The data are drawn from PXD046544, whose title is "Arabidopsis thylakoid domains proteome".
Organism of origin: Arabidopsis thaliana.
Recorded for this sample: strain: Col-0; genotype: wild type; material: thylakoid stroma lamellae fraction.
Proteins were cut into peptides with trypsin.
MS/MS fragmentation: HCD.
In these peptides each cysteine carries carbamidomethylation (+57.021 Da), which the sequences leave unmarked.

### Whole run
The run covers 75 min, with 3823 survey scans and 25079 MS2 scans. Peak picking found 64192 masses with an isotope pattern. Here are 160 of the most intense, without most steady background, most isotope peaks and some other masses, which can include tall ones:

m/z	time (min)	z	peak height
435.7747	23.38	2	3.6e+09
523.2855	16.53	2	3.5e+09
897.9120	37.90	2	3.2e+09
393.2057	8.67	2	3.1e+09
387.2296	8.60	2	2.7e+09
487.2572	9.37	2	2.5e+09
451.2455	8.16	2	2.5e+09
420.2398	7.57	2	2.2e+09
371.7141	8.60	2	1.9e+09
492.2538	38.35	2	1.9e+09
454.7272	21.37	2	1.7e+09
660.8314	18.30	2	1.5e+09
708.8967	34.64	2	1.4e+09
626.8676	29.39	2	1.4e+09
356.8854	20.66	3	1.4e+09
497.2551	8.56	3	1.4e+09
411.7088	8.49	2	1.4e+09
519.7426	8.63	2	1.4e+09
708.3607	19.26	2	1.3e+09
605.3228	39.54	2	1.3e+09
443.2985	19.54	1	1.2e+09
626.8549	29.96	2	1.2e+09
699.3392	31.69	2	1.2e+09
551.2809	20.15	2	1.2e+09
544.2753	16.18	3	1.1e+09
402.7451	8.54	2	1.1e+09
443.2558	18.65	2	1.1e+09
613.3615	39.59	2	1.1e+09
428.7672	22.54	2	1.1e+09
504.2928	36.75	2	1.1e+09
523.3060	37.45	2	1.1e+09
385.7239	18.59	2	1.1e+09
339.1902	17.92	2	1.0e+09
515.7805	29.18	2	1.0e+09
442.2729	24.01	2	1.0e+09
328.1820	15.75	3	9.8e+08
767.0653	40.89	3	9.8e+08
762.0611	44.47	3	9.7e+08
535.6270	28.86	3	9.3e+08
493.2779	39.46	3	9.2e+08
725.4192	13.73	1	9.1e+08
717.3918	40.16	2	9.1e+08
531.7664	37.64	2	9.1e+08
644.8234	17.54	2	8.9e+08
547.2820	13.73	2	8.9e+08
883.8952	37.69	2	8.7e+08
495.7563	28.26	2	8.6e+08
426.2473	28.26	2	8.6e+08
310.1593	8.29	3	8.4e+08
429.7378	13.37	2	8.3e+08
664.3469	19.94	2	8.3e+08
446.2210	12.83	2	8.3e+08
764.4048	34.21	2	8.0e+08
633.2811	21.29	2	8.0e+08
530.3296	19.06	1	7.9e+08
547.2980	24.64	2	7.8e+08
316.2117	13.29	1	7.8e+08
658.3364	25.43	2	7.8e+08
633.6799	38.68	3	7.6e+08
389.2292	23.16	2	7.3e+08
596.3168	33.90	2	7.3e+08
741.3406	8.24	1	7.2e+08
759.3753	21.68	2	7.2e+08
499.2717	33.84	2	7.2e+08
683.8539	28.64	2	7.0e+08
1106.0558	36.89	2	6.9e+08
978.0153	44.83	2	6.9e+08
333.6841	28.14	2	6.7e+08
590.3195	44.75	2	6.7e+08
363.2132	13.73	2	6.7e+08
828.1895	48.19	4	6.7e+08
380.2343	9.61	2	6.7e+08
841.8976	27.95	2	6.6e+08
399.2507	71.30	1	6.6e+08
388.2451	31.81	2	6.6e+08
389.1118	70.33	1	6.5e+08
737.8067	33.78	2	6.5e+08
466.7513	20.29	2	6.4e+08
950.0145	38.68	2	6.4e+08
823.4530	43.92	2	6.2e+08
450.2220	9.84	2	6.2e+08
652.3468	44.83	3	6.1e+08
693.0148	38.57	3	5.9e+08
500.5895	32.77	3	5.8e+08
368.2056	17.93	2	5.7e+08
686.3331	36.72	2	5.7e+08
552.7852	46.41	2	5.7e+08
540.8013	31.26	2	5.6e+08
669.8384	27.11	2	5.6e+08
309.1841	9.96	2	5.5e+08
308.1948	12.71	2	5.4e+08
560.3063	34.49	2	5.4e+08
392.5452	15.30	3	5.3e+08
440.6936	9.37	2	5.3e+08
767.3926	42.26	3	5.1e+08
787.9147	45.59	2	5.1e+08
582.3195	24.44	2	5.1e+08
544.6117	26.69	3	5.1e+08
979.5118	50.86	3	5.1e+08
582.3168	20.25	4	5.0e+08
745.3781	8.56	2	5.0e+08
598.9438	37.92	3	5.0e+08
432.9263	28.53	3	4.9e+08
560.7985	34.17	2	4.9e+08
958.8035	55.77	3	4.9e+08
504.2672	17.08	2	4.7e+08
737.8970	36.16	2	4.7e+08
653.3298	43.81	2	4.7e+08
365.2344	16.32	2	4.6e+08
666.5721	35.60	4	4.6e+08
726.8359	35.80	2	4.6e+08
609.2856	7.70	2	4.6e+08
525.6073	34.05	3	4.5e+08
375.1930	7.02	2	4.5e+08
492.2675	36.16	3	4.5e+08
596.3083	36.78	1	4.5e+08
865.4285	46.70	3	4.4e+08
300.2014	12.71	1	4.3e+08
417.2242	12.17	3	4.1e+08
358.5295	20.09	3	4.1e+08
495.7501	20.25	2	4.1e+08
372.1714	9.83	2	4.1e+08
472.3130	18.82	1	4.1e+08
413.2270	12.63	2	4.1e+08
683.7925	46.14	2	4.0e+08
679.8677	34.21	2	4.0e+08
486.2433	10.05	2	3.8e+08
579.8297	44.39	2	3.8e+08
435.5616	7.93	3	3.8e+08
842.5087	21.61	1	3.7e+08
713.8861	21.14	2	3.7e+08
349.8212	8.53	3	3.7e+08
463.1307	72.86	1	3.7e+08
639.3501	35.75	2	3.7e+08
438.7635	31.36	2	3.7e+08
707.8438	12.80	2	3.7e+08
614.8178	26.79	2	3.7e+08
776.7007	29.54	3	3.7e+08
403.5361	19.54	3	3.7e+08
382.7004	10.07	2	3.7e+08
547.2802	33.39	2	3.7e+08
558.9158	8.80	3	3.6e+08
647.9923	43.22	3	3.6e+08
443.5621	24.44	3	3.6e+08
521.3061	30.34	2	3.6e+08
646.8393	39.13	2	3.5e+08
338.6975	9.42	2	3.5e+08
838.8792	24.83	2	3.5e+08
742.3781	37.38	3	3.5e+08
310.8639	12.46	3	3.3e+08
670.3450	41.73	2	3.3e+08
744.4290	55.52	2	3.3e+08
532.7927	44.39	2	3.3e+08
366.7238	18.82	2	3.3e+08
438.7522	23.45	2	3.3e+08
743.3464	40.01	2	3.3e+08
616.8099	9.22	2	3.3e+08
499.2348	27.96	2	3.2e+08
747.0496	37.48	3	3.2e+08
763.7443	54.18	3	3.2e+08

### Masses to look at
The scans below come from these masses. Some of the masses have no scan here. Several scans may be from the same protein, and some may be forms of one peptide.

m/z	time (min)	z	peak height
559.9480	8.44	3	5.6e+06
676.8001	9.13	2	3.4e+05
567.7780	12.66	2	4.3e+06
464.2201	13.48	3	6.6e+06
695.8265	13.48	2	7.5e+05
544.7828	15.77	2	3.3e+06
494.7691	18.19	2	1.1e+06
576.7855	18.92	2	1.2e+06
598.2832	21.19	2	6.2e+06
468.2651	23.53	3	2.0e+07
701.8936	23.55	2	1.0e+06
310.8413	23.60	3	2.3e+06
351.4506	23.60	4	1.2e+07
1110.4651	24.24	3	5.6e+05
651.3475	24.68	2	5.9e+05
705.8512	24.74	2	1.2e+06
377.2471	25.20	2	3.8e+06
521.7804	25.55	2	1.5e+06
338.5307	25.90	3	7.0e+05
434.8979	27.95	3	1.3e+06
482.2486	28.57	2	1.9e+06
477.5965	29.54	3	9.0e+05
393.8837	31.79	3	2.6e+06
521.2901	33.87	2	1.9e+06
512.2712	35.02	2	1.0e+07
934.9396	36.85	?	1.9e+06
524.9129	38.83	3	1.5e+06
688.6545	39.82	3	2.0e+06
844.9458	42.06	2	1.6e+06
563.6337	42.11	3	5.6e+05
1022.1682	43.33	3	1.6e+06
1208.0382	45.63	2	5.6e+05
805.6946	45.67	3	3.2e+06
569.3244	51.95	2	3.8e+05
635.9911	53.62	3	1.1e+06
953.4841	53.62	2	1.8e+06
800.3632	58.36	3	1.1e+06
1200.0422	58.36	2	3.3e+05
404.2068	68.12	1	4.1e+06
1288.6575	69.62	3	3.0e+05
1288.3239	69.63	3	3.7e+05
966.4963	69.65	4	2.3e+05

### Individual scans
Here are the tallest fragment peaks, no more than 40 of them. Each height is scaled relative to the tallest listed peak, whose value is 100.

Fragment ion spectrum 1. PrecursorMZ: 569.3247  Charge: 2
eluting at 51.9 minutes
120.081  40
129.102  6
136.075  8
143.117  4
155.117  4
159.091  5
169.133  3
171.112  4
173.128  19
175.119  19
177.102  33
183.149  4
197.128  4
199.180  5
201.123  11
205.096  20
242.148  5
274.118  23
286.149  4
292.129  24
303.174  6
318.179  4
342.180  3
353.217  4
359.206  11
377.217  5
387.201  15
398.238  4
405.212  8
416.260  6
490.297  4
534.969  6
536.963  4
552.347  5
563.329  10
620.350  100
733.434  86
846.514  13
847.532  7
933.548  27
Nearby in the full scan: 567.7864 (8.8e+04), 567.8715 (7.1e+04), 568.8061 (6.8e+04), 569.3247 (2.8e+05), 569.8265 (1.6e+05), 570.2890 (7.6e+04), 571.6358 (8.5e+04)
First choice: GFSILGFIQR
ID confidence: very high
Marked peaks:
- 120.081: F immonium
- 143.117: int LG-CO
- 171.112: int LG
- 173.128: int SI-CO
- 175.119: y1
- 177.102: a2
- 201.123: int SI
- 205.096: b2
- 242.148: int IQ
- 274.118: b3-H2O
- 286.149: y2-NH3
- 292.129: b3
- 303.174: y2
- 318.179: int LGF
- 377.217: a4
- 387.201: b4-H2O
- 405.212: b4
- 416.260: y3
- 563.329: y4
- 620.350: y5
- 733.434: y6
- 846.514: y7
- 933.548: y8

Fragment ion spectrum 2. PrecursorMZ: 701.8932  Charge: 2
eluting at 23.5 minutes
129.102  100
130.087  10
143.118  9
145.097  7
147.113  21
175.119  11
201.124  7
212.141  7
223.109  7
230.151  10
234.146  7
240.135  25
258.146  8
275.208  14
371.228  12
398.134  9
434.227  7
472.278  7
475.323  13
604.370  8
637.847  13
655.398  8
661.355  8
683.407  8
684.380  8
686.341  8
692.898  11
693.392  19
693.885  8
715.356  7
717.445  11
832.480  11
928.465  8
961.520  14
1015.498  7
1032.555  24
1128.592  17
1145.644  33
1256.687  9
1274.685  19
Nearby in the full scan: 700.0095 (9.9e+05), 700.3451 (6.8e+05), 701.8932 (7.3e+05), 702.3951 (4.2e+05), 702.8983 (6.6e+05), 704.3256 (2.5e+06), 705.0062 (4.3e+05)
First choice: KELAEDIESLKK
ID confidence: very high
Marked peaks:
- 129.102: y1-H2O
- 130.087: y1-NH3
- 147.113: y1
- 201.124: int SL
- 230.151: a2
- 240.135: b2-H2O
- 258.146: b2
- 275.208: y2
- 371.228: b3
- 475.323: y4
- 604.370: y5
- 637.847: y11^2
- 686.341: b6
- 692.898: precursor-H2O^2
- 693.392: precursor-NH3^2
- 717.445: y6
- 832.480: y7
- 928.465: b8
- 961.520: y8
- 1015.498: b9
- 1032.555: y9
- 1128.592: b10
- 1145.644: y10
- 1256.687: b11
- 1274.685: y11

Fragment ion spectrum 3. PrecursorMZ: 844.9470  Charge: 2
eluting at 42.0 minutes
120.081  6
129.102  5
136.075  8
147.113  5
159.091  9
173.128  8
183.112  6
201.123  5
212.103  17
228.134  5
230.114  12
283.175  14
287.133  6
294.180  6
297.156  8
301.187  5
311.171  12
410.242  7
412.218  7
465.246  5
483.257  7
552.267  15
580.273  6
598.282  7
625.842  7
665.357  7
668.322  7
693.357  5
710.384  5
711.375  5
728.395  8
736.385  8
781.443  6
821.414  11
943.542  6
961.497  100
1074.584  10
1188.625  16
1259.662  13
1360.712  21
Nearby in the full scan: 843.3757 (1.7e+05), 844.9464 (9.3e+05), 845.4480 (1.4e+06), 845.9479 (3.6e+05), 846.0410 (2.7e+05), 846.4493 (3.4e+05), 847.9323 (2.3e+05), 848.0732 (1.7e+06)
First choice: AGTVTANIPQAIEEFK
ID confidence: very high
Marked peaks:
- 120.081: F immonium
- 129.102: y1-H2O
- 147.113: y1
- 173.128: int TV-CO
- 183.112: int TV-H2O
- 201.123: int TV
- 212.103: b3-H2O
- 228.134: int NI
- 230.114: b3
- 287.133: int TAN
- 294.180: y2
- 297.156: int PQA
- 311.171: b4-H2O
- 410.242: int IPQA
- 412.218: b5-H2O
- 483.257: b6-H2O
- 552.267: y4
- 598.282: b7-NH3
- 665.357: y5
- 668.322: int PQAIEE
- 710.384: b8-H2O
- 711.375: b8-NH3
- 728.395: b8
- 736.385: y6
- 961.497: y8
- 1074.584: y9
- 1188.625: y10
- 1259.662: y11
- 1360.712: y12

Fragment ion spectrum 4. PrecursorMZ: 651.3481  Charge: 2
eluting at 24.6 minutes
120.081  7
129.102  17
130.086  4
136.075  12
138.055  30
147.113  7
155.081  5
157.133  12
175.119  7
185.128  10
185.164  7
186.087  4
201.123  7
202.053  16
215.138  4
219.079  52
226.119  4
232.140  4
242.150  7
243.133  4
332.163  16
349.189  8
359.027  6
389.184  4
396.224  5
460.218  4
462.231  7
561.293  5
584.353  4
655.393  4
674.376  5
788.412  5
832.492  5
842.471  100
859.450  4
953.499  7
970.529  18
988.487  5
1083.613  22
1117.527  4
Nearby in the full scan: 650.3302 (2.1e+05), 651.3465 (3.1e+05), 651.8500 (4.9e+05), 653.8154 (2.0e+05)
First choice: AM(ox)IQPALVTEGR
ID confidence: very high
Marked peaks:
- 155.081: b2-CH4SO
- 157.133: int AL-CO
- 175.119: y1
- 185.128: int AL
- 201.123: int VT
- 219.079: b2
- 226.119: int QP
- 232.140: y2
- 242.150: int IQ
- 332.163: b3
- 389.184: int M(ox)IQ
- 396.224: b4-CH4SO
- 460.218: b4
- 462.231: y4
- 561.293: y5
- 674.376: y6
- 842.471: y8
- 953.499: y9-NH3
- 970.529: y9
- 1083.613: y10

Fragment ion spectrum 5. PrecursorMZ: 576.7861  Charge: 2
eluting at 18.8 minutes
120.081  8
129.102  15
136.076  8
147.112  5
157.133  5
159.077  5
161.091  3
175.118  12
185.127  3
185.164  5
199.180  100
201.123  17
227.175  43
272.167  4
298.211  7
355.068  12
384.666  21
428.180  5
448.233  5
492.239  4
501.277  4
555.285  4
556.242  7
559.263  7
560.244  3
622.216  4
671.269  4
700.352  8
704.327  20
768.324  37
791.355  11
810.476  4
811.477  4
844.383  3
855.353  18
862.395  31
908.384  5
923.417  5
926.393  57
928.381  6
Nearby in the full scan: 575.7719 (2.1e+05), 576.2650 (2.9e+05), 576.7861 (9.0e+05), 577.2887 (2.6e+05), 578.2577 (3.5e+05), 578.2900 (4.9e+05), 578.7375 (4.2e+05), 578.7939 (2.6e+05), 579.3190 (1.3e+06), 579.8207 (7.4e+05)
First choice: LIASPDM(ox)M(diox)VK
ID confidence: high
Marked peaks:
- 129.102: y1-H2O
- 147.112: y1
- 157.133: int IA-CO
- 159.077: int AS
- 185.127: int IA
- 199.180: a2
- 227.175: b2
- 298.211: b3
- 384.666: y6^2
- 428.180: y7^2
- 556.242: y4
- 622.216: int PDM(ox)M(diox)V
- 671.269: y5
- 704.327: y6-CH4SO
- 768.324: y6
- 791.355: y7-CH4SO
- 855.353: y7
- 862.395: y8-CH4SO
- 908.384: y8-H2O
- 926.393: y8

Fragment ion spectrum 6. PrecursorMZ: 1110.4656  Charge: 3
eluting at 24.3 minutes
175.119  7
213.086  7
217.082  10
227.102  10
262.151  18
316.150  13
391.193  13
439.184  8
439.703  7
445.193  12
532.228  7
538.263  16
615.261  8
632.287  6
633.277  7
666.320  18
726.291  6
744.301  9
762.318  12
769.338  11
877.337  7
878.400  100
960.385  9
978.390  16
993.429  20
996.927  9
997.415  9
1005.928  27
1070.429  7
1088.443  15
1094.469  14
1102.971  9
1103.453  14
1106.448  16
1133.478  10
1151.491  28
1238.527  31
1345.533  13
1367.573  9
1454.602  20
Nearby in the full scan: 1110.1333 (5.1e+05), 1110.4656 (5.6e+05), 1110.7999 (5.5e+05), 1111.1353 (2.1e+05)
First choice: no confident match

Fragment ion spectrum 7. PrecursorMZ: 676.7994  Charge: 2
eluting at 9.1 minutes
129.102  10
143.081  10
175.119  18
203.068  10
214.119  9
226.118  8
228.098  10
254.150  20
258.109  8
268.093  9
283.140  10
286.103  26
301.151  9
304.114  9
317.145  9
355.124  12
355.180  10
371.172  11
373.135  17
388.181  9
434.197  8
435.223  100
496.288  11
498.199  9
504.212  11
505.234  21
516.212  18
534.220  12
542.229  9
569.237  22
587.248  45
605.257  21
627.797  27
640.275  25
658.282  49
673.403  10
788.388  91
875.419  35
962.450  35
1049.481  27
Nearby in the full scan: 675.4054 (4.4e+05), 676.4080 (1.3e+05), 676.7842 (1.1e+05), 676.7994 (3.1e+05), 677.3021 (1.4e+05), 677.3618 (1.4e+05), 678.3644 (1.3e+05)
First choice: DSTSSSPSVASGDR
ID confidence: very high
Marked peaks:
- 175.119: y1
- 203.068: b2
- 286.103: b3-H2O
- 304.114: b3
- 373.135: b4-H2O
- 434.197: y4
- 505.234: y5
- 788.388: y8
- 875.419: y9
- 962.450: y10
- 1049.481: y11

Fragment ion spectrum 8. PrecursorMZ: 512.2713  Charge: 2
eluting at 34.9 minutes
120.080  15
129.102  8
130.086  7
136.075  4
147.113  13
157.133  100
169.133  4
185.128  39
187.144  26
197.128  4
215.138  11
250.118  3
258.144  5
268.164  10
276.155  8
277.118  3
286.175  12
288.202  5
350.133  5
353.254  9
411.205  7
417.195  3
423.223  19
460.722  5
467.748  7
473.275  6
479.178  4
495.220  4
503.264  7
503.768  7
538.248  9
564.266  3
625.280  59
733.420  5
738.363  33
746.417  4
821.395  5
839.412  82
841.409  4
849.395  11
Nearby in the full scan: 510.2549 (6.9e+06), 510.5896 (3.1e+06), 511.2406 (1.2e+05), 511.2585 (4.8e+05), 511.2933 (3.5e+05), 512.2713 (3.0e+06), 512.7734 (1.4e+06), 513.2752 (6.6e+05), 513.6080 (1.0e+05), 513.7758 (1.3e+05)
First choice: ALTLSDFEK
ID confidence: very high
Marked peaks:
- 120.080: F immonium
- 129.102: y1-H2O
- 130.086: y1-NH3
- 147.113: y1
- 157.133: a2
- 185.128: b2
- 187.144: int LT-CO
- 197.128: int LT-H2O
- 215.138: int LT
- 258.144: y2-H2O
- 268.164: b3-H2O
- 276.155: y2
- 277.118: int FE
- 286.175: b3
- 350.133: int SDF
- 411.205: y7-H2O^2
- 417.195: int TLSD
- 423.223: y3
- 467.748: y8-H2O^2
- 479.178: int SDFE
- 503.264: precursor-H2O^2
- 503.768: precursor-H2O^2 iso1
- 538.248: y4
- 625.280: y5
- 738.363: y6
- 821.395: y7-H2O
- 839.412: y7

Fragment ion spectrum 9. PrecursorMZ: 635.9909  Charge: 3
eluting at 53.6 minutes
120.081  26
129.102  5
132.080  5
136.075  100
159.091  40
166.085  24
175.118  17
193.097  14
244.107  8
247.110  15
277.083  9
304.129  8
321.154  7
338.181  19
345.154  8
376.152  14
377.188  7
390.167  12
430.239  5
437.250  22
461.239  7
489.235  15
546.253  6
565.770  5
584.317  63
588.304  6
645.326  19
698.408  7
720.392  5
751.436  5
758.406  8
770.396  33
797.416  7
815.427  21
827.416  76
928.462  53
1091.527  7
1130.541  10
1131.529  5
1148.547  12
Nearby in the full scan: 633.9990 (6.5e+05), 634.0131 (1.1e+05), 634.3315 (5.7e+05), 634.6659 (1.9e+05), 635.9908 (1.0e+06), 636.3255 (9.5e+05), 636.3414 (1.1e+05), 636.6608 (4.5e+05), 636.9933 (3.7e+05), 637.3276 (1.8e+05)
First choice: VM(ox)ELVGLGYTGWFVYR
ID confidence: very high
Marked peaks:
- 120.081: F immonium
- 136.075: Y immonium
- 159.091: W immonium
- 175.118: y1
- 244.107: int GW
- 247.110: b2
- 277.083: int M(ox)E
- 321.154: y2-NH3
- 338.181: y2
- 345.154: int TGW
- 376.152: b3
- 377.188: y5-NH3^2
- 390.167: int M(ox)EL
- 437.250: y3
- 461.239: a4
- 489.235: b4
- 565.770: y9-H2O^2
- 584.317: y4
- 588.304: b5
- 645.326: b6
- 751.436: b8-CH4SO
- 758.406: b7
- 770.396: y5
- 797.416: b8-H2O
- 815.427: b8
- 827.416: y6
- 928.462: y7
- 1091.527: y8
- 1130.541: y9-H2O
- 1131.529: y9-NH3
- 1148.547: y9

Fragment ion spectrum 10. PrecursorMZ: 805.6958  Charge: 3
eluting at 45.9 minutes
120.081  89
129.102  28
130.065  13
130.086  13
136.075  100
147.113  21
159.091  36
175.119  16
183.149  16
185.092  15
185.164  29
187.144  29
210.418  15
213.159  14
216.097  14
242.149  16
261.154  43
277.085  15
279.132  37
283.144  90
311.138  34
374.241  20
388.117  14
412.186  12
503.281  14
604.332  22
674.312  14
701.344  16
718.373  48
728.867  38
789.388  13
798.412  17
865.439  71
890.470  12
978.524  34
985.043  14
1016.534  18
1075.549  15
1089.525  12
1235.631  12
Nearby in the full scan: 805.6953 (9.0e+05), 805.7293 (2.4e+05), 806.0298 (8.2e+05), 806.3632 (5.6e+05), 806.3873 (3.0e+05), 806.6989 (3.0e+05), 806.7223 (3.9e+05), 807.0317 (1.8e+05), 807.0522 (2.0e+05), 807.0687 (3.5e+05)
First choice: FYTTDFEEM(ox)EQLFNTEINK
ID confidence: very high
Marked peaks:
- 120.081: F immonium
- 129.102: y1-H2O
- 130.086: y1-NH3
- 136.075: Y immonium
- 147.113: y1
- 216.097: int NT
- 242.149: int QL
- 261.154: y2
- 277.085: int EM(ox)
- 283.144: a2
- 311.138: b2
- 374.241: y3
- 412.186: b3
- 503.281: y4
- 604.332: y5
- 701.344: y6-NH3
- 718.373: y6
- 865.439: y7
- 978.524: y8
- 1235.631: y10

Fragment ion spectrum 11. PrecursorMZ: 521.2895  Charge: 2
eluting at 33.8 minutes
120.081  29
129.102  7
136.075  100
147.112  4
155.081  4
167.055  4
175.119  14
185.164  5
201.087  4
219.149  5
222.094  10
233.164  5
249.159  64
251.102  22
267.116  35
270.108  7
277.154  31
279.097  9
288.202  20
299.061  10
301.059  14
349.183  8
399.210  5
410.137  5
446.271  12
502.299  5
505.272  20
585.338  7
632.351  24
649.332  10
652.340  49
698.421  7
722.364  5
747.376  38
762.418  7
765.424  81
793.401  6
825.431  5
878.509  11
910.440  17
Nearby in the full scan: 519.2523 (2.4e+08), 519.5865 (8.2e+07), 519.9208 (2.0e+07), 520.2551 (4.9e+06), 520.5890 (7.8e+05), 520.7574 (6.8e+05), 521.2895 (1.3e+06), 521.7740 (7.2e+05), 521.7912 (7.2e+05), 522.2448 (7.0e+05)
First choice: YLLFK(fo)SSR
ID confidence: moderate
Not ruled out: YLLFKS(fo)SR - very low
Marked peaks, taking the likeliest candidate:
- 120.081: F immonium
- 136.075: Y immonium
- 175.119: y1
- 249.159: a2
- 277.154: b2
- 349.183: y3
- 505.272: y4
- 652.340: y5
- 762.418: b6-H2O
- 765.424: y6
- 878.509: y7

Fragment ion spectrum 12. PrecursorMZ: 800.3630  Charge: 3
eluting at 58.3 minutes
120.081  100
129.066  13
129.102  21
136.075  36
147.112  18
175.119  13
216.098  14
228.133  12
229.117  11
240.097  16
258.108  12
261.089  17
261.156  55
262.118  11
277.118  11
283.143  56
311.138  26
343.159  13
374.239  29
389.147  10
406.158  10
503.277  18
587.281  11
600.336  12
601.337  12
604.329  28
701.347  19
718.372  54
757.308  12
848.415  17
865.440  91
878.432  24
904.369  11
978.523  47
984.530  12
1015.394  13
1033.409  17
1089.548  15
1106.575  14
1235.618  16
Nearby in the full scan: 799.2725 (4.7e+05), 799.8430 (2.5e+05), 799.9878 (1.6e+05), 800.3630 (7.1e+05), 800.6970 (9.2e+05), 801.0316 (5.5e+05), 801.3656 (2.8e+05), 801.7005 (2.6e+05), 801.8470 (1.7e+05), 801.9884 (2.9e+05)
Relative to scan 10, this peptide measures about 16.00 Da lighter. The peaks in common include that scan's y2, y3, y4, y5, y6, y7, y8 and y10.
First choice: FYTTDFEEMEQLFNTEINK
ID confidence: very high
Marked peaks:
- 120.081: F immonium
- 129.102: y1-H2O
- 136.075: Y immonium
- 147.112: y1
- 216.098: int NT
- 228.133: int IN
- 240.097: int EQ-H2O
- 258.108: int EQ
- 261.089: int EM
- 261.156: y2
- 262.118: int FN
- 277.118: int FE
- 283.143: a2
- 311.138: b2
- 374.239: y3
- 389.147: int MEQ
- 406.158: int FEE
- 503.277: y4
- 604.329: y5
- 701.347: y6-NH3
- 718.372: y6
- 757.308: b6-H2O
- 848.415: y7-NH3
- 865.440: y7
- 904.369: b7
- 978.523: y8
- 1015.394: b8-H2O
- 1033.409: b8
- 1089.548: y9-NH3
- 1106.575: y9
- 1235.618: y10

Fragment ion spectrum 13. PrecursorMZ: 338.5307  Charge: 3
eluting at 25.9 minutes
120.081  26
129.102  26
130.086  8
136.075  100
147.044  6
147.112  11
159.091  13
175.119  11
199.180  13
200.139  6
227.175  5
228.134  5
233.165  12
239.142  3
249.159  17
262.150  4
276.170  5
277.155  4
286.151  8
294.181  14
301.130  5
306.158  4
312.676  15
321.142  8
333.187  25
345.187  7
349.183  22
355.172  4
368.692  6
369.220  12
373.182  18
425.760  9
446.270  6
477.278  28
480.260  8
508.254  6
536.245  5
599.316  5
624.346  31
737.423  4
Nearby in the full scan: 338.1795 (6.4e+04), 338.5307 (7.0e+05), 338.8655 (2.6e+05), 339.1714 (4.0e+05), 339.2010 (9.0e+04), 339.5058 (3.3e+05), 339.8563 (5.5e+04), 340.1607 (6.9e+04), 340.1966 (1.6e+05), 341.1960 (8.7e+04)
First choice: YLLFKSSR
ID confidence: very high
Marked peaks:
- 120.081: F immonium
- 136.075: Y immonium
- 175.119: y1
- 199.180: int LL-CO
- 227.175: int LL
- 239.142: y4^2
- 249.159: a2
- 262.150: y2
- 276.170: int FK
- 277.155: b2
- 312.676: y5^2
- 349.183: y3
- 369.220: y6^2
- 425.760: y7^2
- 477.278: y4
- 624.346: y5
- 737.423: y6

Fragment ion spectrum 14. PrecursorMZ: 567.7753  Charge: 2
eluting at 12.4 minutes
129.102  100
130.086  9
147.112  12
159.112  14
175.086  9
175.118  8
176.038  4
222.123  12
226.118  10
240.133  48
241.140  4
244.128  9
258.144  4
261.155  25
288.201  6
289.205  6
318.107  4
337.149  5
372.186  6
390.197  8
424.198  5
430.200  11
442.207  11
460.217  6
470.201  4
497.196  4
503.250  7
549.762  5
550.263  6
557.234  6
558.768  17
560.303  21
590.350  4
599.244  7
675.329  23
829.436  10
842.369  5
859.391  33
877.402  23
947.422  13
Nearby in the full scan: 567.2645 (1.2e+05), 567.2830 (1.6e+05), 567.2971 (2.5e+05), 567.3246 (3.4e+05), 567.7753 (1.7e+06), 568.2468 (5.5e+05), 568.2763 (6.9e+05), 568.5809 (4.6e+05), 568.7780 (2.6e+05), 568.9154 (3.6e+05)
First choice: EKW(ox)DGLENK
ID confidence: high
Marked peaks:
- 129.102: y1-H2O
- 130.086: y1-NH3
- 147.112: y1
- 240.133: b2-H2O
- 244.128: y2-NH3
- 258.144: b2
- 261.155: y2
- 318.107: int W(ox)D
- 372.186: y3-H2O
- 390.197: y3
- 430.200: y7-H2O^2
- 442.207: b3-H2O
- 460.217: b3
- 503.250: y8^2
- 557.234: b4-H2O
- 558.768: precursor-H2O^2
- 560.303: y5
- 675.329: y6
- 859.391: y7-H2O
- 877.402: y7

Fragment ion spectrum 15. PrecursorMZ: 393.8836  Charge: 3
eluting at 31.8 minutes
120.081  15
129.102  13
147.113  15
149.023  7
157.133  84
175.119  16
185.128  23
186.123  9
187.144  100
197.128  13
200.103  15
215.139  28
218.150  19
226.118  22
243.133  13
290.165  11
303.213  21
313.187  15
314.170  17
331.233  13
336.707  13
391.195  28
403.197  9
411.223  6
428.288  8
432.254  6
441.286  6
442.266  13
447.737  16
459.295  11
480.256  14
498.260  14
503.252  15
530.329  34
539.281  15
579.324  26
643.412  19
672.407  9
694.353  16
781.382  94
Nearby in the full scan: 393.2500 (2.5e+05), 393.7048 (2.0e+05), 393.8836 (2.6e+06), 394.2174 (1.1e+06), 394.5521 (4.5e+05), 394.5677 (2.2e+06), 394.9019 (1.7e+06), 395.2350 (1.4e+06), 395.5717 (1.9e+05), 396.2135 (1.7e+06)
Relative to scan 8, this peptide measures about 156.10 Da heavier. Shared peaks include scan 8's b2. Moved by the same mass: scan 8's y1 to 303.213 (y2 here), y2 to 432.254 (y3 here), y3 to 579.324 (y4 here), y4 to 694.353 (y5 here), y5 to 781.382 (y6 here).
First choice: ALTLSDFEKR
ID confidence: very high
Marked peaks:
- 120.081: F immonium
- 157.133: a2
- 175.119: y1
- 185.128: b2
- 187.144: int LT-CO
- 197.128: int LT-H2O
- 215.139: int LT
- 290.165: y4^2
- 303.213: y2
- 391.195: y6^2
- 432.254: y3
- 447.737: y7^2
- 498.260: y8^2
- 579.324: y4
- 694.353: y5
- 781.382: y6

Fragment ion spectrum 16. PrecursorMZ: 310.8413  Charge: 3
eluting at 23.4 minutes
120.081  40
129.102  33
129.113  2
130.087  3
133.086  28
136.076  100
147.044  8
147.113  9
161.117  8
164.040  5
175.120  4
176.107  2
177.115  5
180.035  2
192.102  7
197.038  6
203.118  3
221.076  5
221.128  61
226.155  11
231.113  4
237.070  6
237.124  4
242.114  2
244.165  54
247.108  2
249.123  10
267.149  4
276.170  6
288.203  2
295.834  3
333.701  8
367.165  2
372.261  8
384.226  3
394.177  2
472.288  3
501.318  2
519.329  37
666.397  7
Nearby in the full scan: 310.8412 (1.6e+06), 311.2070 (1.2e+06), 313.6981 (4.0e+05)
First choice: YTFFKPK
ID confidence: very high
Marked peaks:
- 120.081: F immonium
- 129.102: y1-H2O
- 130.087: y1-NH3
- 136.076: Y immonium
- 147.113: y1
- 221.128: int TF-CO
- 226.155: y2-H2O
- 231.113: int TF-H2O
- 237.124: a2
- 244.165: y2
- 247.108: b2-H2O
- 249.123: int TF
- 276.170: int FK
- 333.701: y5^2
- 372.261: y3
- 384.226: y6^2
- 394.177: b3-H2O
- 501.318: y4-H2O
- 519.329: y4
- 666.397: y5

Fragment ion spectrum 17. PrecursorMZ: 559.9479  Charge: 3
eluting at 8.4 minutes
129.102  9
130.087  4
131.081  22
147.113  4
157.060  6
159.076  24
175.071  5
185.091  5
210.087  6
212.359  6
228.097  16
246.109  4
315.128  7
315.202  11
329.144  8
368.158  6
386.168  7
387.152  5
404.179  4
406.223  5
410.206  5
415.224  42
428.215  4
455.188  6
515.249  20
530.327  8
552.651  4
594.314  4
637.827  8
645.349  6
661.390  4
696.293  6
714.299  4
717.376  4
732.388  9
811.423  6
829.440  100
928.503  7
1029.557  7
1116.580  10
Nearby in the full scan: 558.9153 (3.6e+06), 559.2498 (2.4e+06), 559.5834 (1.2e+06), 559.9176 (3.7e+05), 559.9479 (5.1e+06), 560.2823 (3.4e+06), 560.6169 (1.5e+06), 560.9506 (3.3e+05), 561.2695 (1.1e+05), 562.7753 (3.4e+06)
First choice: ASSSASASTVPSDSKPAK
ID confidence: very high
Marked peaks:
- 129.102: y1-H2O
- 130.087: y1-NH3
- 131.081: a2
- 147.113: y1
- 157.060: int SS-H2O
- 159.076: b2
- 175.071: int SS
- 185.091: int PS
- 228.097: b3-H2O
- 246.109: b3
- 315.128: b4-H2O
- 315.202: y3
- 386.168: b5-H2O
- 387.152: int PSDS
- 404.179: b5
- 406.223: y8-H2O^2
- 415.224: y8^2
- 428.215: int DSKP
- 530.327: y5
- 594.314: y12^2
- 637.827: y13^2
- 645.349: y6
- 732.388: y7
- 811.423: y8-H2O
- 829.440: y8
- 928.503: y9
- 1029.557: y10
- 1116.580: y11

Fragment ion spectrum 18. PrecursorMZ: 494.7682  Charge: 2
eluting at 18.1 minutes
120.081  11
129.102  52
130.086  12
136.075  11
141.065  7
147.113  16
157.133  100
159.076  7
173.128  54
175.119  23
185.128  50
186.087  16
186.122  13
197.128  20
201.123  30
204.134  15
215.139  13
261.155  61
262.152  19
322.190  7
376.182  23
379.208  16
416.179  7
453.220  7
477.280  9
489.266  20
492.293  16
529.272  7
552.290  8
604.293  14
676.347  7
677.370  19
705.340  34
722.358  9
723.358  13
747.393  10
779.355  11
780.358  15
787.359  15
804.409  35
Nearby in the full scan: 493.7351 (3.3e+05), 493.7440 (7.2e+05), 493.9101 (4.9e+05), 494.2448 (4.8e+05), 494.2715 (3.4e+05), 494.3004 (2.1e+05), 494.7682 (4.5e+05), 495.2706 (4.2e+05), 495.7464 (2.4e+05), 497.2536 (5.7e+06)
First choice: AIVTDLN(deam)NK
ID confidence: high
Marked peaks:
- 129.102: y1-H2O
- 130.086: y1-NH3
- 147.113: y1
- 157.133: a2
- 173.128: int VT-CO
- 185.128: b2
- 201.123: int VT
- 261.155: y2
- 376.182: y3
- 489.266: y4
- 604.293: y5
- 705.340: y6
- 804.409: y7

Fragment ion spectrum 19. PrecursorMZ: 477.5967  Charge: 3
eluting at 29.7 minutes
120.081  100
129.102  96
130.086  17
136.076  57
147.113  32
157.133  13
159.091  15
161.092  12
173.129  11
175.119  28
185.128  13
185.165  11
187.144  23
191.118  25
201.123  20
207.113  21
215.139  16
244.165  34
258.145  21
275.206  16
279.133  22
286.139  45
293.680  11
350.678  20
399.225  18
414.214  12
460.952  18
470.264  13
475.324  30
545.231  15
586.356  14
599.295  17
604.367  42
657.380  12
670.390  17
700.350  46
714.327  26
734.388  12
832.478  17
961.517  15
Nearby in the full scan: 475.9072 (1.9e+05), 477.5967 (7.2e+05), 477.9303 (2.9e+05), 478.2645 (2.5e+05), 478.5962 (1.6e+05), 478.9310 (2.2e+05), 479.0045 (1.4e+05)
First choice: K(fo)ELAEDIESLKK
ID confidence: low
Not ruled out: (fo)-KELAEDIESLKK - very low
Marked peaks, taking the likeliest candidate:
- 129.102: a1
- 130.086: y1-NH3
- 147.113: y1
- 157.133: int LA-CO
- 173.129: int SL-CO
- 185.128: int LA
- 201.123: int SL
- 258.145: a2
- 275.206: y2
- 286.139: b2
- 293.680: y5-H2O^2
- 399.225: b3
- 414.214: b7^2
- 470.264: b4
- 475.324: y4
- 586.356: y5-H2O
- 599.295: b5
- 604.367: y5
- 714.327: b6
- 832.478: y7
- 961.517: y8

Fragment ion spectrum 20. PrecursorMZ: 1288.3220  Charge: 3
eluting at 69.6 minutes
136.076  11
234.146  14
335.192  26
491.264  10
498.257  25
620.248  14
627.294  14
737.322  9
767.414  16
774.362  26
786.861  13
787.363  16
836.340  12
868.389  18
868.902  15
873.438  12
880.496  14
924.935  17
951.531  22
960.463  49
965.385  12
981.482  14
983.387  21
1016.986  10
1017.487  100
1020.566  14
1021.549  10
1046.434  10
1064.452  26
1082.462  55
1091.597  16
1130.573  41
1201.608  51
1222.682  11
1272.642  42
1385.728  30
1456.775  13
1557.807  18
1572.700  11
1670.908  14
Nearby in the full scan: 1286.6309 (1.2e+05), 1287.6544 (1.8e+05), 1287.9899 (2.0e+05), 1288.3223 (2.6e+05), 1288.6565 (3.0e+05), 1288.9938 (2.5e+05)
First choice: SSTSQESFEVPFFVYLLASAITAIAAIGSVFEYTSK selected as M+2
ID confidence: very high
Marked peaks:
- 136.076: Y immonium
- 234.146: y2
- 335.192: y3
- 491.264: int VPFF
- 498.257: y4
- 620.248: b6
- 627.294: y5
- 767.414: int PFFVYL
- 774.362: y6
- 836.340: b8-H2O
- 873.438: y7
- 960.463: y8
- 965.385: b9-H2O
- 983.387: b9
- 1017.487: y9
- 1064.452: b10-H2O
- 1082.462: b10
- 1130.573: y10
- 1201.608: y11
- 1272.642: y12
- 1385.728: y13
- 1456.775: y14
- 1557.807: y15
- 1572.700: b14
- 1670.908: y16

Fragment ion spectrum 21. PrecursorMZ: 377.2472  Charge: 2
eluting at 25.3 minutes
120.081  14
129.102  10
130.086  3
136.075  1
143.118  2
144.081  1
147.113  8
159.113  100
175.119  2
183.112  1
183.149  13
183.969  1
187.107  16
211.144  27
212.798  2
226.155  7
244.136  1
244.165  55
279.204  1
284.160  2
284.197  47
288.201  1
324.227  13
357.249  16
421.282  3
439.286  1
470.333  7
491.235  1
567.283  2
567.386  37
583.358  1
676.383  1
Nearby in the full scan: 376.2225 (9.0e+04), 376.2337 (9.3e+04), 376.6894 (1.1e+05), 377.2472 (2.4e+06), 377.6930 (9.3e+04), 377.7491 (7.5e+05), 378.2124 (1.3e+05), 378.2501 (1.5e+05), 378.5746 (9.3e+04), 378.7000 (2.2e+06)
First choice: SVPLLPK
ID confidence: very high
Marked peaks:
- 129.102: y1-H2O
- 130.086: y1-NH3
- 147.113: y1
- 159.113: a2
- 183.149: int PL-CO
- 187.107: b2
- 211.144: int PL
- 226.155: y2-H2O
- 244.165: y2
- 284.160: b3
- 284.197: y5^2
- 324.227: int PLL
- 357.249: y3
- 421.282: int PLLP
- 470.333: y4
- 567.386: y5

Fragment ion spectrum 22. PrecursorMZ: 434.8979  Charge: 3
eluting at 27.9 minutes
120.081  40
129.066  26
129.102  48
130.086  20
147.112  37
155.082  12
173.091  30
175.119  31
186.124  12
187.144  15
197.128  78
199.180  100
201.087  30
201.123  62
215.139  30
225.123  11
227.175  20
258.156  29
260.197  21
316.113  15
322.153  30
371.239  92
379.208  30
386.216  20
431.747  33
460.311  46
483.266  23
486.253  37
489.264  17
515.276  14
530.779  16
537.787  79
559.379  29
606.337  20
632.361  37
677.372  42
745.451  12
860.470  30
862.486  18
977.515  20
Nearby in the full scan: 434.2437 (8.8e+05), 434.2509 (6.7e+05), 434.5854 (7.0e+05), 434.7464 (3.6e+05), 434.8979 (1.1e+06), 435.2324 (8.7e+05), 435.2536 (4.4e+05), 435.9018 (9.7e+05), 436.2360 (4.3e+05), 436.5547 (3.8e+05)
First choice: ELAEDIES(fo)LKK
ID confidence: high
Marked peaks:
- 129.102: y1-H2O
- 130.086: y1-NH3
- 147.112: y1
- 215.139: a2
- 225.123: b2-H2O
- 486.253: y8-H2O^2
- 530.779: y9^2
- 632.361: y5
- 745.451: y6
- 860.470: y7

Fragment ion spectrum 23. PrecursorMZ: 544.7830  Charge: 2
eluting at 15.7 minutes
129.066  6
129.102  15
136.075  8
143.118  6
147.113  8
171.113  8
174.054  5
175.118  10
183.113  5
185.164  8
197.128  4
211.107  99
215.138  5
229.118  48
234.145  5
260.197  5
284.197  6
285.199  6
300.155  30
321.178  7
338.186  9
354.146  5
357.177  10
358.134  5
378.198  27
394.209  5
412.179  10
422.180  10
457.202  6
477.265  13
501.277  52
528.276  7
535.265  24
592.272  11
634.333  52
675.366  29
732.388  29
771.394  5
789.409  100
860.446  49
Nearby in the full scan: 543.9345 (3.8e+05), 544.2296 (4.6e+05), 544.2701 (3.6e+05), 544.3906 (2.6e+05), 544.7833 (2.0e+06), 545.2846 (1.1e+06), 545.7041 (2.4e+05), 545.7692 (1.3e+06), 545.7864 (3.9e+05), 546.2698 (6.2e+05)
First choice: unidentified

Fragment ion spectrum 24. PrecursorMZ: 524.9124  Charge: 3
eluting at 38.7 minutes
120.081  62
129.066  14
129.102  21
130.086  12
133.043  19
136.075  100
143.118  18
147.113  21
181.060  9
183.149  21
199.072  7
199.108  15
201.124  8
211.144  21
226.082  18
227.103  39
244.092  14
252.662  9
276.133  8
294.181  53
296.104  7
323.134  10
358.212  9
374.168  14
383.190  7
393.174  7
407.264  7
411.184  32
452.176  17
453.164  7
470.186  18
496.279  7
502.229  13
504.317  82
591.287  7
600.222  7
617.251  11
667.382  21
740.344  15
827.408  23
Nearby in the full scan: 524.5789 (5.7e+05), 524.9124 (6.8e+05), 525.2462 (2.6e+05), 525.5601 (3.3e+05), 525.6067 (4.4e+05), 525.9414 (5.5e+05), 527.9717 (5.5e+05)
First choice: ENPEFQCYPIFK selected as M+1
ID confidence: very high
Marked peaks:
- 120.081: F immonium
- 129.102: y1-H2O
- 130.086: y1-NH3
- 133.043: C(cam) immonium
- 136.075: Y immonium
- 147.113: y1
- 183.149: int PI-CO
- 199.108: int PE-CO
- 211.144: int PI
- 226.082: b2-H2O
- 227.103: int PE
- 244.092: b2
- 252.662: y4^2
- 276.133: int FQ
- 294.181: y2
- 323.134: b3-H2O
- 358.212: int PIF
- 374.168: int PEF
- 407.264: y3
- 452.176: b4-H2O
- 453.164: b4-NH3
- 470.186: b4
- 502.229: int PEFQ
- 504.317: y4
- 617.251: b5
- 667.382: y5
- 827.408: y6

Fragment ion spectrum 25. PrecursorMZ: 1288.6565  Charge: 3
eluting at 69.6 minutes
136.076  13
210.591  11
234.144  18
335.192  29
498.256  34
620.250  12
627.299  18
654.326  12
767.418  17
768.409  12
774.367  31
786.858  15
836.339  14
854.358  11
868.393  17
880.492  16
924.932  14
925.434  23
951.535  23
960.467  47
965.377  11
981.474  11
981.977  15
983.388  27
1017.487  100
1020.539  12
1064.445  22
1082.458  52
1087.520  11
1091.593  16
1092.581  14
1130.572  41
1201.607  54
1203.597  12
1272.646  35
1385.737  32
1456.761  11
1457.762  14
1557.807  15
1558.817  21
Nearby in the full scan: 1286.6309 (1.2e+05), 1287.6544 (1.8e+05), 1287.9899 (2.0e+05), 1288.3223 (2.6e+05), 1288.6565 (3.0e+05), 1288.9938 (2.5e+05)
First choice: SSTSQESFEVPFFVYLLASAITAIAAIGSVFEYTSK selected as M+3
ID confidence: high
Marked peaks:
- 136.076: Y immonium
- 234.144: y2
- 335.192: y3
- 498.256: y4
- 620.250: b6
- 627.299: y5
- 654.326: int PFFVY
- 774.367: y6
- 836.339: b8-H2O
- 854.358: b8
- 960.467: y8
- 965.377: b9-H2O
- 983.388: b9
- 1017.487: y9
- 1064.445: b10-H2O
- 1082.458: b10
- 1130.572: y10
- 1201.607: y11
- 1272.646: y12
- 1385.737: y13
- 1456.761: y14
- 1457.762: y14 iso1
- 1557.807: y15
- 1558.817: y15 iso1

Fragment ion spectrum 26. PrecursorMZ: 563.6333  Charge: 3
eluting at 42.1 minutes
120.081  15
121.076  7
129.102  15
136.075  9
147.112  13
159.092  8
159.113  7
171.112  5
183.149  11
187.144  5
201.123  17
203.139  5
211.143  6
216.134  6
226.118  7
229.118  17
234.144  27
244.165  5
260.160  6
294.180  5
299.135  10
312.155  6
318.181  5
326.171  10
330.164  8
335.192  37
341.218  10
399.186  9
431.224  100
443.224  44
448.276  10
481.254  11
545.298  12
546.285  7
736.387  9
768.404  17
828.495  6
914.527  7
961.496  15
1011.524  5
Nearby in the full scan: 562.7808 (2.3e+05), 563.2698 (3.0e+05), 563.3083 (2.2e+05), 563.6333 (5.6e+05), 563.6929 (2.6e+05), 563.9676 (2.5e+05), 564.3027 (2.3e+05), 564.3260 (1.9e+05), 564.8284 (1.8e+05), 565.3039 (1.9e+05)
The same neutral mass as scan 3, at another charge and at about the same time. The peaks in common include that scan's y1, y2, y6 and y8.
First choice: AGTVTANIPQAIEEFK
ID confidence: high
Marked peaks:
- 120.081: F immonium
- 129.102: y1-H2O
- 147.112: y1
- 294.180: y2
- 481.254: y8^2
- 736.387: y6
- 961.496: y8

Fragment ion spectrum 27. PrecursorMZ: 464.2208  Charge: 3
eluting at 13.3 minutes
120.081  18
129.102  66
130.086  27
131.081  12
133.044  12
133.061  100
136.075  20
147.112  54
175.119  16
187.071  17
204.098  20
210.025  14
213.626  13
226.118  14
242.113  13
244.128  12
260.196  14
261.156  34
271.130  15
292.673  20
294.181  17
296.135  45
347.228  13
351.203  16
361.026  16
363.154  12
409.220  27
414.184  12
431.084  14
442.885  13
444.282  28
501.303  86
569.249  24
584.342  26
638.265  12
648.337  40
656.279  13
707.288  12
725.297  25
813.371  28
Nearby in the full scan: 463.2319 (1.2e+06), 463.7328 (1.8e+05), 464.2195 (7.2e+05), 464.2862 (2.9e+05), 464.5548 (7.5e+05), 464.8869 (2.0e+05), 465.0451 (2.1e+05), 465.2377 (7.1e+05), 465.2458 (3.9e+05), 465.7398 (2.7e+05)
First choice: SAHICSSM(ox)GPSIK
ID confidence: very high
Marked peaks:
- 129.102: y1-H2O
- 130.086: y1-NH3
- 131.081: a2
- 133.044: C(cam) immonium
- 147.112: y1
- 242.113: int GPS
- 260.196: y2
- 296.135: b3
- 347.228: y3
- 363.154: b7-H2O^2
- 409.220: b4
- 442.885: precursor-CH4SO^3
- 444.282: y4
- 501.303: y5
- 569.249: b5
- 584.342: y6-CH4SO
- 638.265: b6-H2O
- 648.337: y6
- 656.279: b6
- 725.297: b7-H2O

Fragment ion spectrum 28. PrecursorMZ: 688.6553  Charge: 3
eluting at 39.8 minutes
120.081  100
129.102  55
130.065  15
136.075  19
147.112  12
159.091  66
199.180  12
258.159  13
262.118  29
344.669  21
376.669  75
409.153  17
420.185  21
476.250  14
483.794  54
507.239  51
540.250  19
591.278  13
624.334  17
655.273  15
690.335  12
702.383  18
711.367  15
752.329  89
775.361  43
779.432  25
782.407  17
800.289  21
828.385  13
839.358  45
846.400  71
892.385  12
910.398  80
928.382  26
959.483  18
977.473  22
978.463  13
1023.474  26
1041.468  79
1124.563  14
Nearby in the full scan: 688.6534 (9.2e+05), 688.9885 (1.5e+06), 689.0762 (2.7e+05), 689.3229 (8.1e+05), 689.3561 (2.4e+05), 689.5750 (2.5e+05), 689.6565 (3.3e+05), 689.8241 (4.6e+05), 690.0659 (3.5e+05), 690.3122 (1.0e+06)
First choice: GGFM(ox)EFDKLIASPDMM(diox)VK
ID confidence: moderate
Not ruled out: GGFM(ox)EFDKLIASPDM(diox)MVK - very low
Marked peaks, taking the likeliest candidate:
- 120.081: F immonium
- 129.102: y1-H2O
- 147.112: y1
- 262.118: b3
- 376.669: y6^2
- 409.153: b4
- 420.185: y7^2
- 540.250: y4
- 655.273: y5
- 752.329: y6
- 800.289: b7
- 839.358: y7
- 892.385: y8-H2O
- 910.398: y8
- 928.382: b8
- 977.473: b9-CH4SO
- 1023.474: y9
- 1041.468: b9

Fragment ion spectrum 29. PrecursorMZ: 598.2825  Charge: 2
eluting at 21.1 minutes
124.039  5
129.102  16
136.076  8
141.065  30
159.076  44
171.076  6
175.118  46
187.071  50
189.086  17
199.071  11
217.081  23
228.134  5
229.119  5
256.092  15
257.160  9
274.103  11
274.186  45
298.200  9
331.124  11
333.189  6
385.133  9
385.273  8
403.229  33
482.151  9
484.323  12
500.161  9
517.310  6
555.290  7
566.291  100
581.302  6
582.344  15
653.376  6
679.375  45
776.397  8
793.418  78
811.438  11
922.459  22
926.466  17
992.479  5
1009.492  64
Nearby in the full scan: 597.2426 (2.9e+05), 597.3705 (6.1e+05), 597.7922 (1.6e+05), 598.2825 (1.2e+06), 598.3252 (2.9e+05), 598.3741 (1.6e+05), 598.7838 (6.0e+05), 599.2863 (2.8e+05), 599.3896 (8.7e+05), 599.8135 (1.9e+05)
First choice: GESENLYEVR
ID confidence: very high
Marked peaks:
- 136.076: Y immonium
- 159.076: a2
- 175.118: y1
- 187.071: b2
- 189.086: int ES-CO
- 199.071: int ES-H2O
- 217.081: int ES
- 228.134: int NL
- 229.119: int EV
- 256.092: b3-H2O
- 257.160: y2-NH3
- 274.103: b3
- 274.186: y2
- 331.124: int SEN
- 385.133: b4-H2O
- 403.229: y3
- 500.161: b5-NH3
- 566.291: y4
- 679.375: y5
- 776.397: y6-NH3
- 793.418: y6
- 922.459: y7
- 1009.492: y8

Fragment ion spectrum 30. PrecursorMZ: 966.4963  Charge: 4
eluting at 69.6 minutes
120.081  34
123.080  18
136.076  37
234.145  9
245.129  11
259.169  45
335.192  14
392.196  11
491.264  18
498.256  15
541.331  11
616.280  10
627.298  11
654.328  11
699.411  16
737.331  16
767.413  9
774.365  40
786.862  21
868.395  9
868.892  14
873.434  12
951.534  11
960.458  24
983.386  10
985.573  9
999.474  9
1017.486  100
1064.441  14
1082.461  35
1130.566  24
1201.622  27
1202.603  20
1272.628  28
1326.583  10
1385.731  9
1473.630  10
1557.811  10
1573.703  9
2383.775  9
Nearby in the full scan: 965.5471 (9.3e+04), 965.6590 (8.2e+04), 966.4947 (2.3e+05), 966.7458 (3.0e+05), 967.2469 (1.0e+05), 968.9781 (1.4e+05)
First choice: SSTSQESFEVPFFVYLLASAITAIAAIGSVFEYTSK selected as M+2
ID confidence: high
Marked peaks:
- 120.081: F immonium
- 136.076: Y immonium
- 234.145: y2
- 245.129: int PF
- 335.192: y3
- 392.196: int PFF
- 491.264: int VPFF
- 498.256: y4
- 627.298: y5
- 654.328: int PFFVY
- 767.413: int PFFVYL
- 774.365: y6
- 873.434: y7
- 960.458: y8
- 983.386: b9
- 999.474: y9-H2O
- 1017.486: y9
- 1064.441: b10-H2O
- 1082.461: b10
- 1130.566: y10
- 1326.583: b12
- 1385.731: y13
- 1557.811: y15

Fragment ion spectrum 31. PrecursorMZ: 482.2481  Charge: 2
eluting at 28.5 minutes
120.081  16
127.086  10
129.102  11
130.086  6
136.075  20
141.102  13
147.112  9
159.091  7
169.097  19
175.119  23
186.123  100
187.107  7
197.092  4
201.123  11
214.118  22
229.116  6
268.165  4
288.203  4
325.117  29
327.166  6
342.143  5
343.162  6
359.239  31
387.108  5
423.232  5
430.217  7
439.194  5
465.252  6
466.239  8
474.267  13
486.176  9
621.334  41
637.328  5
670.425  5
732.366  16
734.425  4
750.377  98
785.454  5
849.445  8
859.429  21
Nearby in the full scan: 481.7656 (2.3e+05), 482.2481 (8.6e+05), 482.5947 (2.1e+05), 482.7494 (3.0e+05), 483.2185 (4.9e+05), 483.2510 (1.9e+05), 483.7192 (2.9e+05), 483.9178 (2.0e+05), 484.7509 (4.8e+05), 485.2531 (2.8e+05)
First choice: NVEFDALR
ID confidence: very high
Marked peaks:
- 120.081: F immonium
- 175.119: y1
- 186.123: a2
- 197.092: b2-NH3
- 201.123: int VE-CO
- 214.118: b2
- 229.116: int VE
- 288.203: y2
- 343.162: b3
- 359.239: y3
- 474.267: y4
- 621.334: y5
- 732.366: y6-H2O
- 750.377: y6
- 849.445: y7

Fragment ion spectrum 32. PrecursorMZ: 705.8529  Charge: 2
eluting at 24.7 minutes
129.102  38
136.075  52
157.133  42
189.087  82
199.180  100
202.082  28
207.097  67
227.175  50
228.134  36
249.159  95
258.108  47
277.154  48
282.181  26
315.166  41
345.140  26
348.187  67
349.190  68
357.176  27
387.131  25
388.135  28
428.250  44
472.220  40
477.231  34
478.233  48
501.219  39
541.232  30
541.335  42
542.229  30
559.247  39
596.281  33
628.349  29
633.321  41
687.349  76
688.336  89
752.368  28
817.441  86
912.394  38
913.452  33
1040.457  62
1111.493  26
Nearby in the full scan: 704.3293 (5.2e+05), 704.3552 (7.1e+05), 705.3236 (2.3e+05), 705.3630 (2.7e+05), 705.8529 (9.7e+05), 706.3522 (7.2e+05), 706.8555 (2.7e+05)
First choice: LISNLSTN(deam)SVSSTS
ID confidence: moderate
Marked peaks:
- 189.087: y2-H2O
- 199.180: a2
- 207.097: y2
- 227.175: b2
- 315.166: int ISN
- 428.250: b4
- 541.335: b5
- 913.452: b9-H2O

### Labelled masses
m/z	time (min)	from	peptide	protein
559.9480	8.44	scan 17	ASSSASASTVPSDSKPAK	F14L17.11
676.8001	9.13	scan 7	DSTSSSPSVASGDR	APE1 (A0A384KYJ2)
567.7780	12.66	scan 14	EKW(ox)DGLENK	CURT1A
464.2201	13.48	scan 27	SAHICSSM(ox)GPSIK	RPL1
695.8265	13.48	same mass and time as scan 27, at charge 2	SAHICSSM(ox)GPSIK	RPL1
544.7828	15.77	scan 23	unassigned	-
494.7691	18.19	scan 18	AIVTDLN(deam)NK	RPL4
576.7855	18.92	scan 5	LIASPDM(ox)M(diox)VK	RPL1
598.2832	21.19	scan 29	GESENLYEVR	APE1 (A0A384KYJ2)
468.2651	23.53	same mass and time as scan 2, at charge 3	KELAEDIESLKK	CURT1A
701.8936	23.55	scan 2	KELAEDIESLKK	CURT1A
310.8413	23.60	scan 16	YTFFKPK	CRD1
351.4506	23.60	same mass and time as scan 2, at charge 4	KELAEDIESLKK	CURT1A
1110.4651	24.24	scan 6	unassigned	-
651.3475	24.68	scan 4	AM(ox)IQPALVTEGR	Aspartate aminotransferase (A0A7G2FAU0)
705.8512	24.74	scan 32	LISNLSTN(deam)SVSSTS (uncertain)	APE1 (A0A384KYJ2), if the peptide is right
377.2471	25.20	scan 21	SVPLLPK	CURT1A (or a close relative)
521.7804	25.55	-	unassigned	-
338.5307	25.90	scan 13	YLLFKSSR	CURT1A
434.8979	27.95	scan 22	ELAEDIES(fo)LKK	CURT1A
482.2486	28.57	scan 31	NVEFDALR	ATPC
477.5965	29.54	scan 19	K(fo)ELAEDIESLKK (only a guess)	CURT1A, if the peptide is right
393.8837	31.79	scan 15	ALTLSDFEKR	APE1 (A0A384KYJ2)
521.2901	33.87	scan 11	YLLFK(fo)SSR (site uncertain)	CURT1A
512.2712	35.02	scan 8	ALTLSDFEK	APE1 (A0A384KYJ2)
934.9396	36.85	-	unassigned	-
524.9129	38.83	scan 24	ENPEFQCYPIFK selected as M+1	CRD1
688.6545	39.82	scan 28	GGFM(ox)EFDKLIASPDMM(diox)VK (site uncertain)	RPL1
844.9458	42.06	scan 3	AGTVTANIPQAIEEFK	RPL1
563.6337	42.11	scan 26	AGTVTANIPQAIEEFK	RPL1
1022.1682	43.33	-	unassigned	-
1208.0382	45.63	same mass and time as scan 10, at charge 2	FYTTDFEEM(ox)EQLFNTEINK	CRD1
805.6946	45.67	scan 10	FYTTDFEEM(ox)EQLFNTEINK	CRD1
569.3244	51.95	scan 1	GFSILGFIQR	Aspartate aminotransferase (A0A7G2FAU0)
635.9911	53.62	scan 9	VM(ox)ELVGLGYTGWFVYR	CURT1A
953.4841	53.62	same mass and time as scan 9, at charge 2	VM(ox)ELVGLGYTGWFVYR	CURT1A
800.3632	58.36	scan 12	FYTTDFEEMEQLFNTEINK	CRD1
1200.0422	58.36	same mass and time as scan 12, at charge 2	FYTTDFEEMEQLFNTEINK	CRD1
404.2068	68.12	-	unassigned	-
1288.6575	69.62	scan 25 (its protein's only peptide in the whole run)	SSTSQESFEVPFFVYLLASAITAIAAIGSVFEYTSK selected as M+3	Transmembrane protein (A0A5S9XJV4) (rests on one peptide)
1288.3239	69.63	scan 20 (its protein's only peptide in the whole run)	SSTSQESFEVPFFVYLLASAITAIAAIGSVFEYTSK selected as M+2	Transmembrane protein (A0A5S9XJV4) (rests on one peptide)
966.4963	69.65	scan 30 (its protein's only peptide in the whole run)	SSTSQESFEVPFFVYLLASAITAIAAIGSVFEYTSK selected as M+2	Transmembrane protein (A0A5S9XJV4) (rests on one peptide)

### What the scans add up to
- Scans 1 and 4: 2 peptides of Aspartate aminotransferase (AT9943_LOCUS19581, A0A7G2FAU0). These scans cover residues 174-183 and 240-251 of its 742 residues.
- Scans 2, 9, 11, 13, 14, 21 and 22: 6 peptides of Protein CURVATURE THYLAKOID 1A, chloroplastic (CURT1A, O04616). These scans cover residues 82-90 and 116-158 of its 164 residues. 1 of the peptides could also come from a close relative. Scan 19 may belong here too.
- Scans 3, 5, 26, 27 and 28: 4 peptides of Large ribosomal subunit protein uL1c (RPL1, Q9LY66). These scans cover residues 214-231, 250-265 and 319-331 of its 346 residues.
- Scans 7, 8, 15 and 29: 4 peptides of APE1 (AXX17_At5g36010, A0A384KYJ2). These scans cover residues 68-81, 235-244 and 263-272 of its 286 residues. Scan 32 may belong here too.
- Scans 10, 12, 16 and 24: 3 peptides of Magnesium-protoporphyrin IX monomethyl ester [oxidative] cyclase, chloroplastic (CRD1, Q9M591). These scans cover residues 70-88, 204-210 and 236-247 of its 409 residues.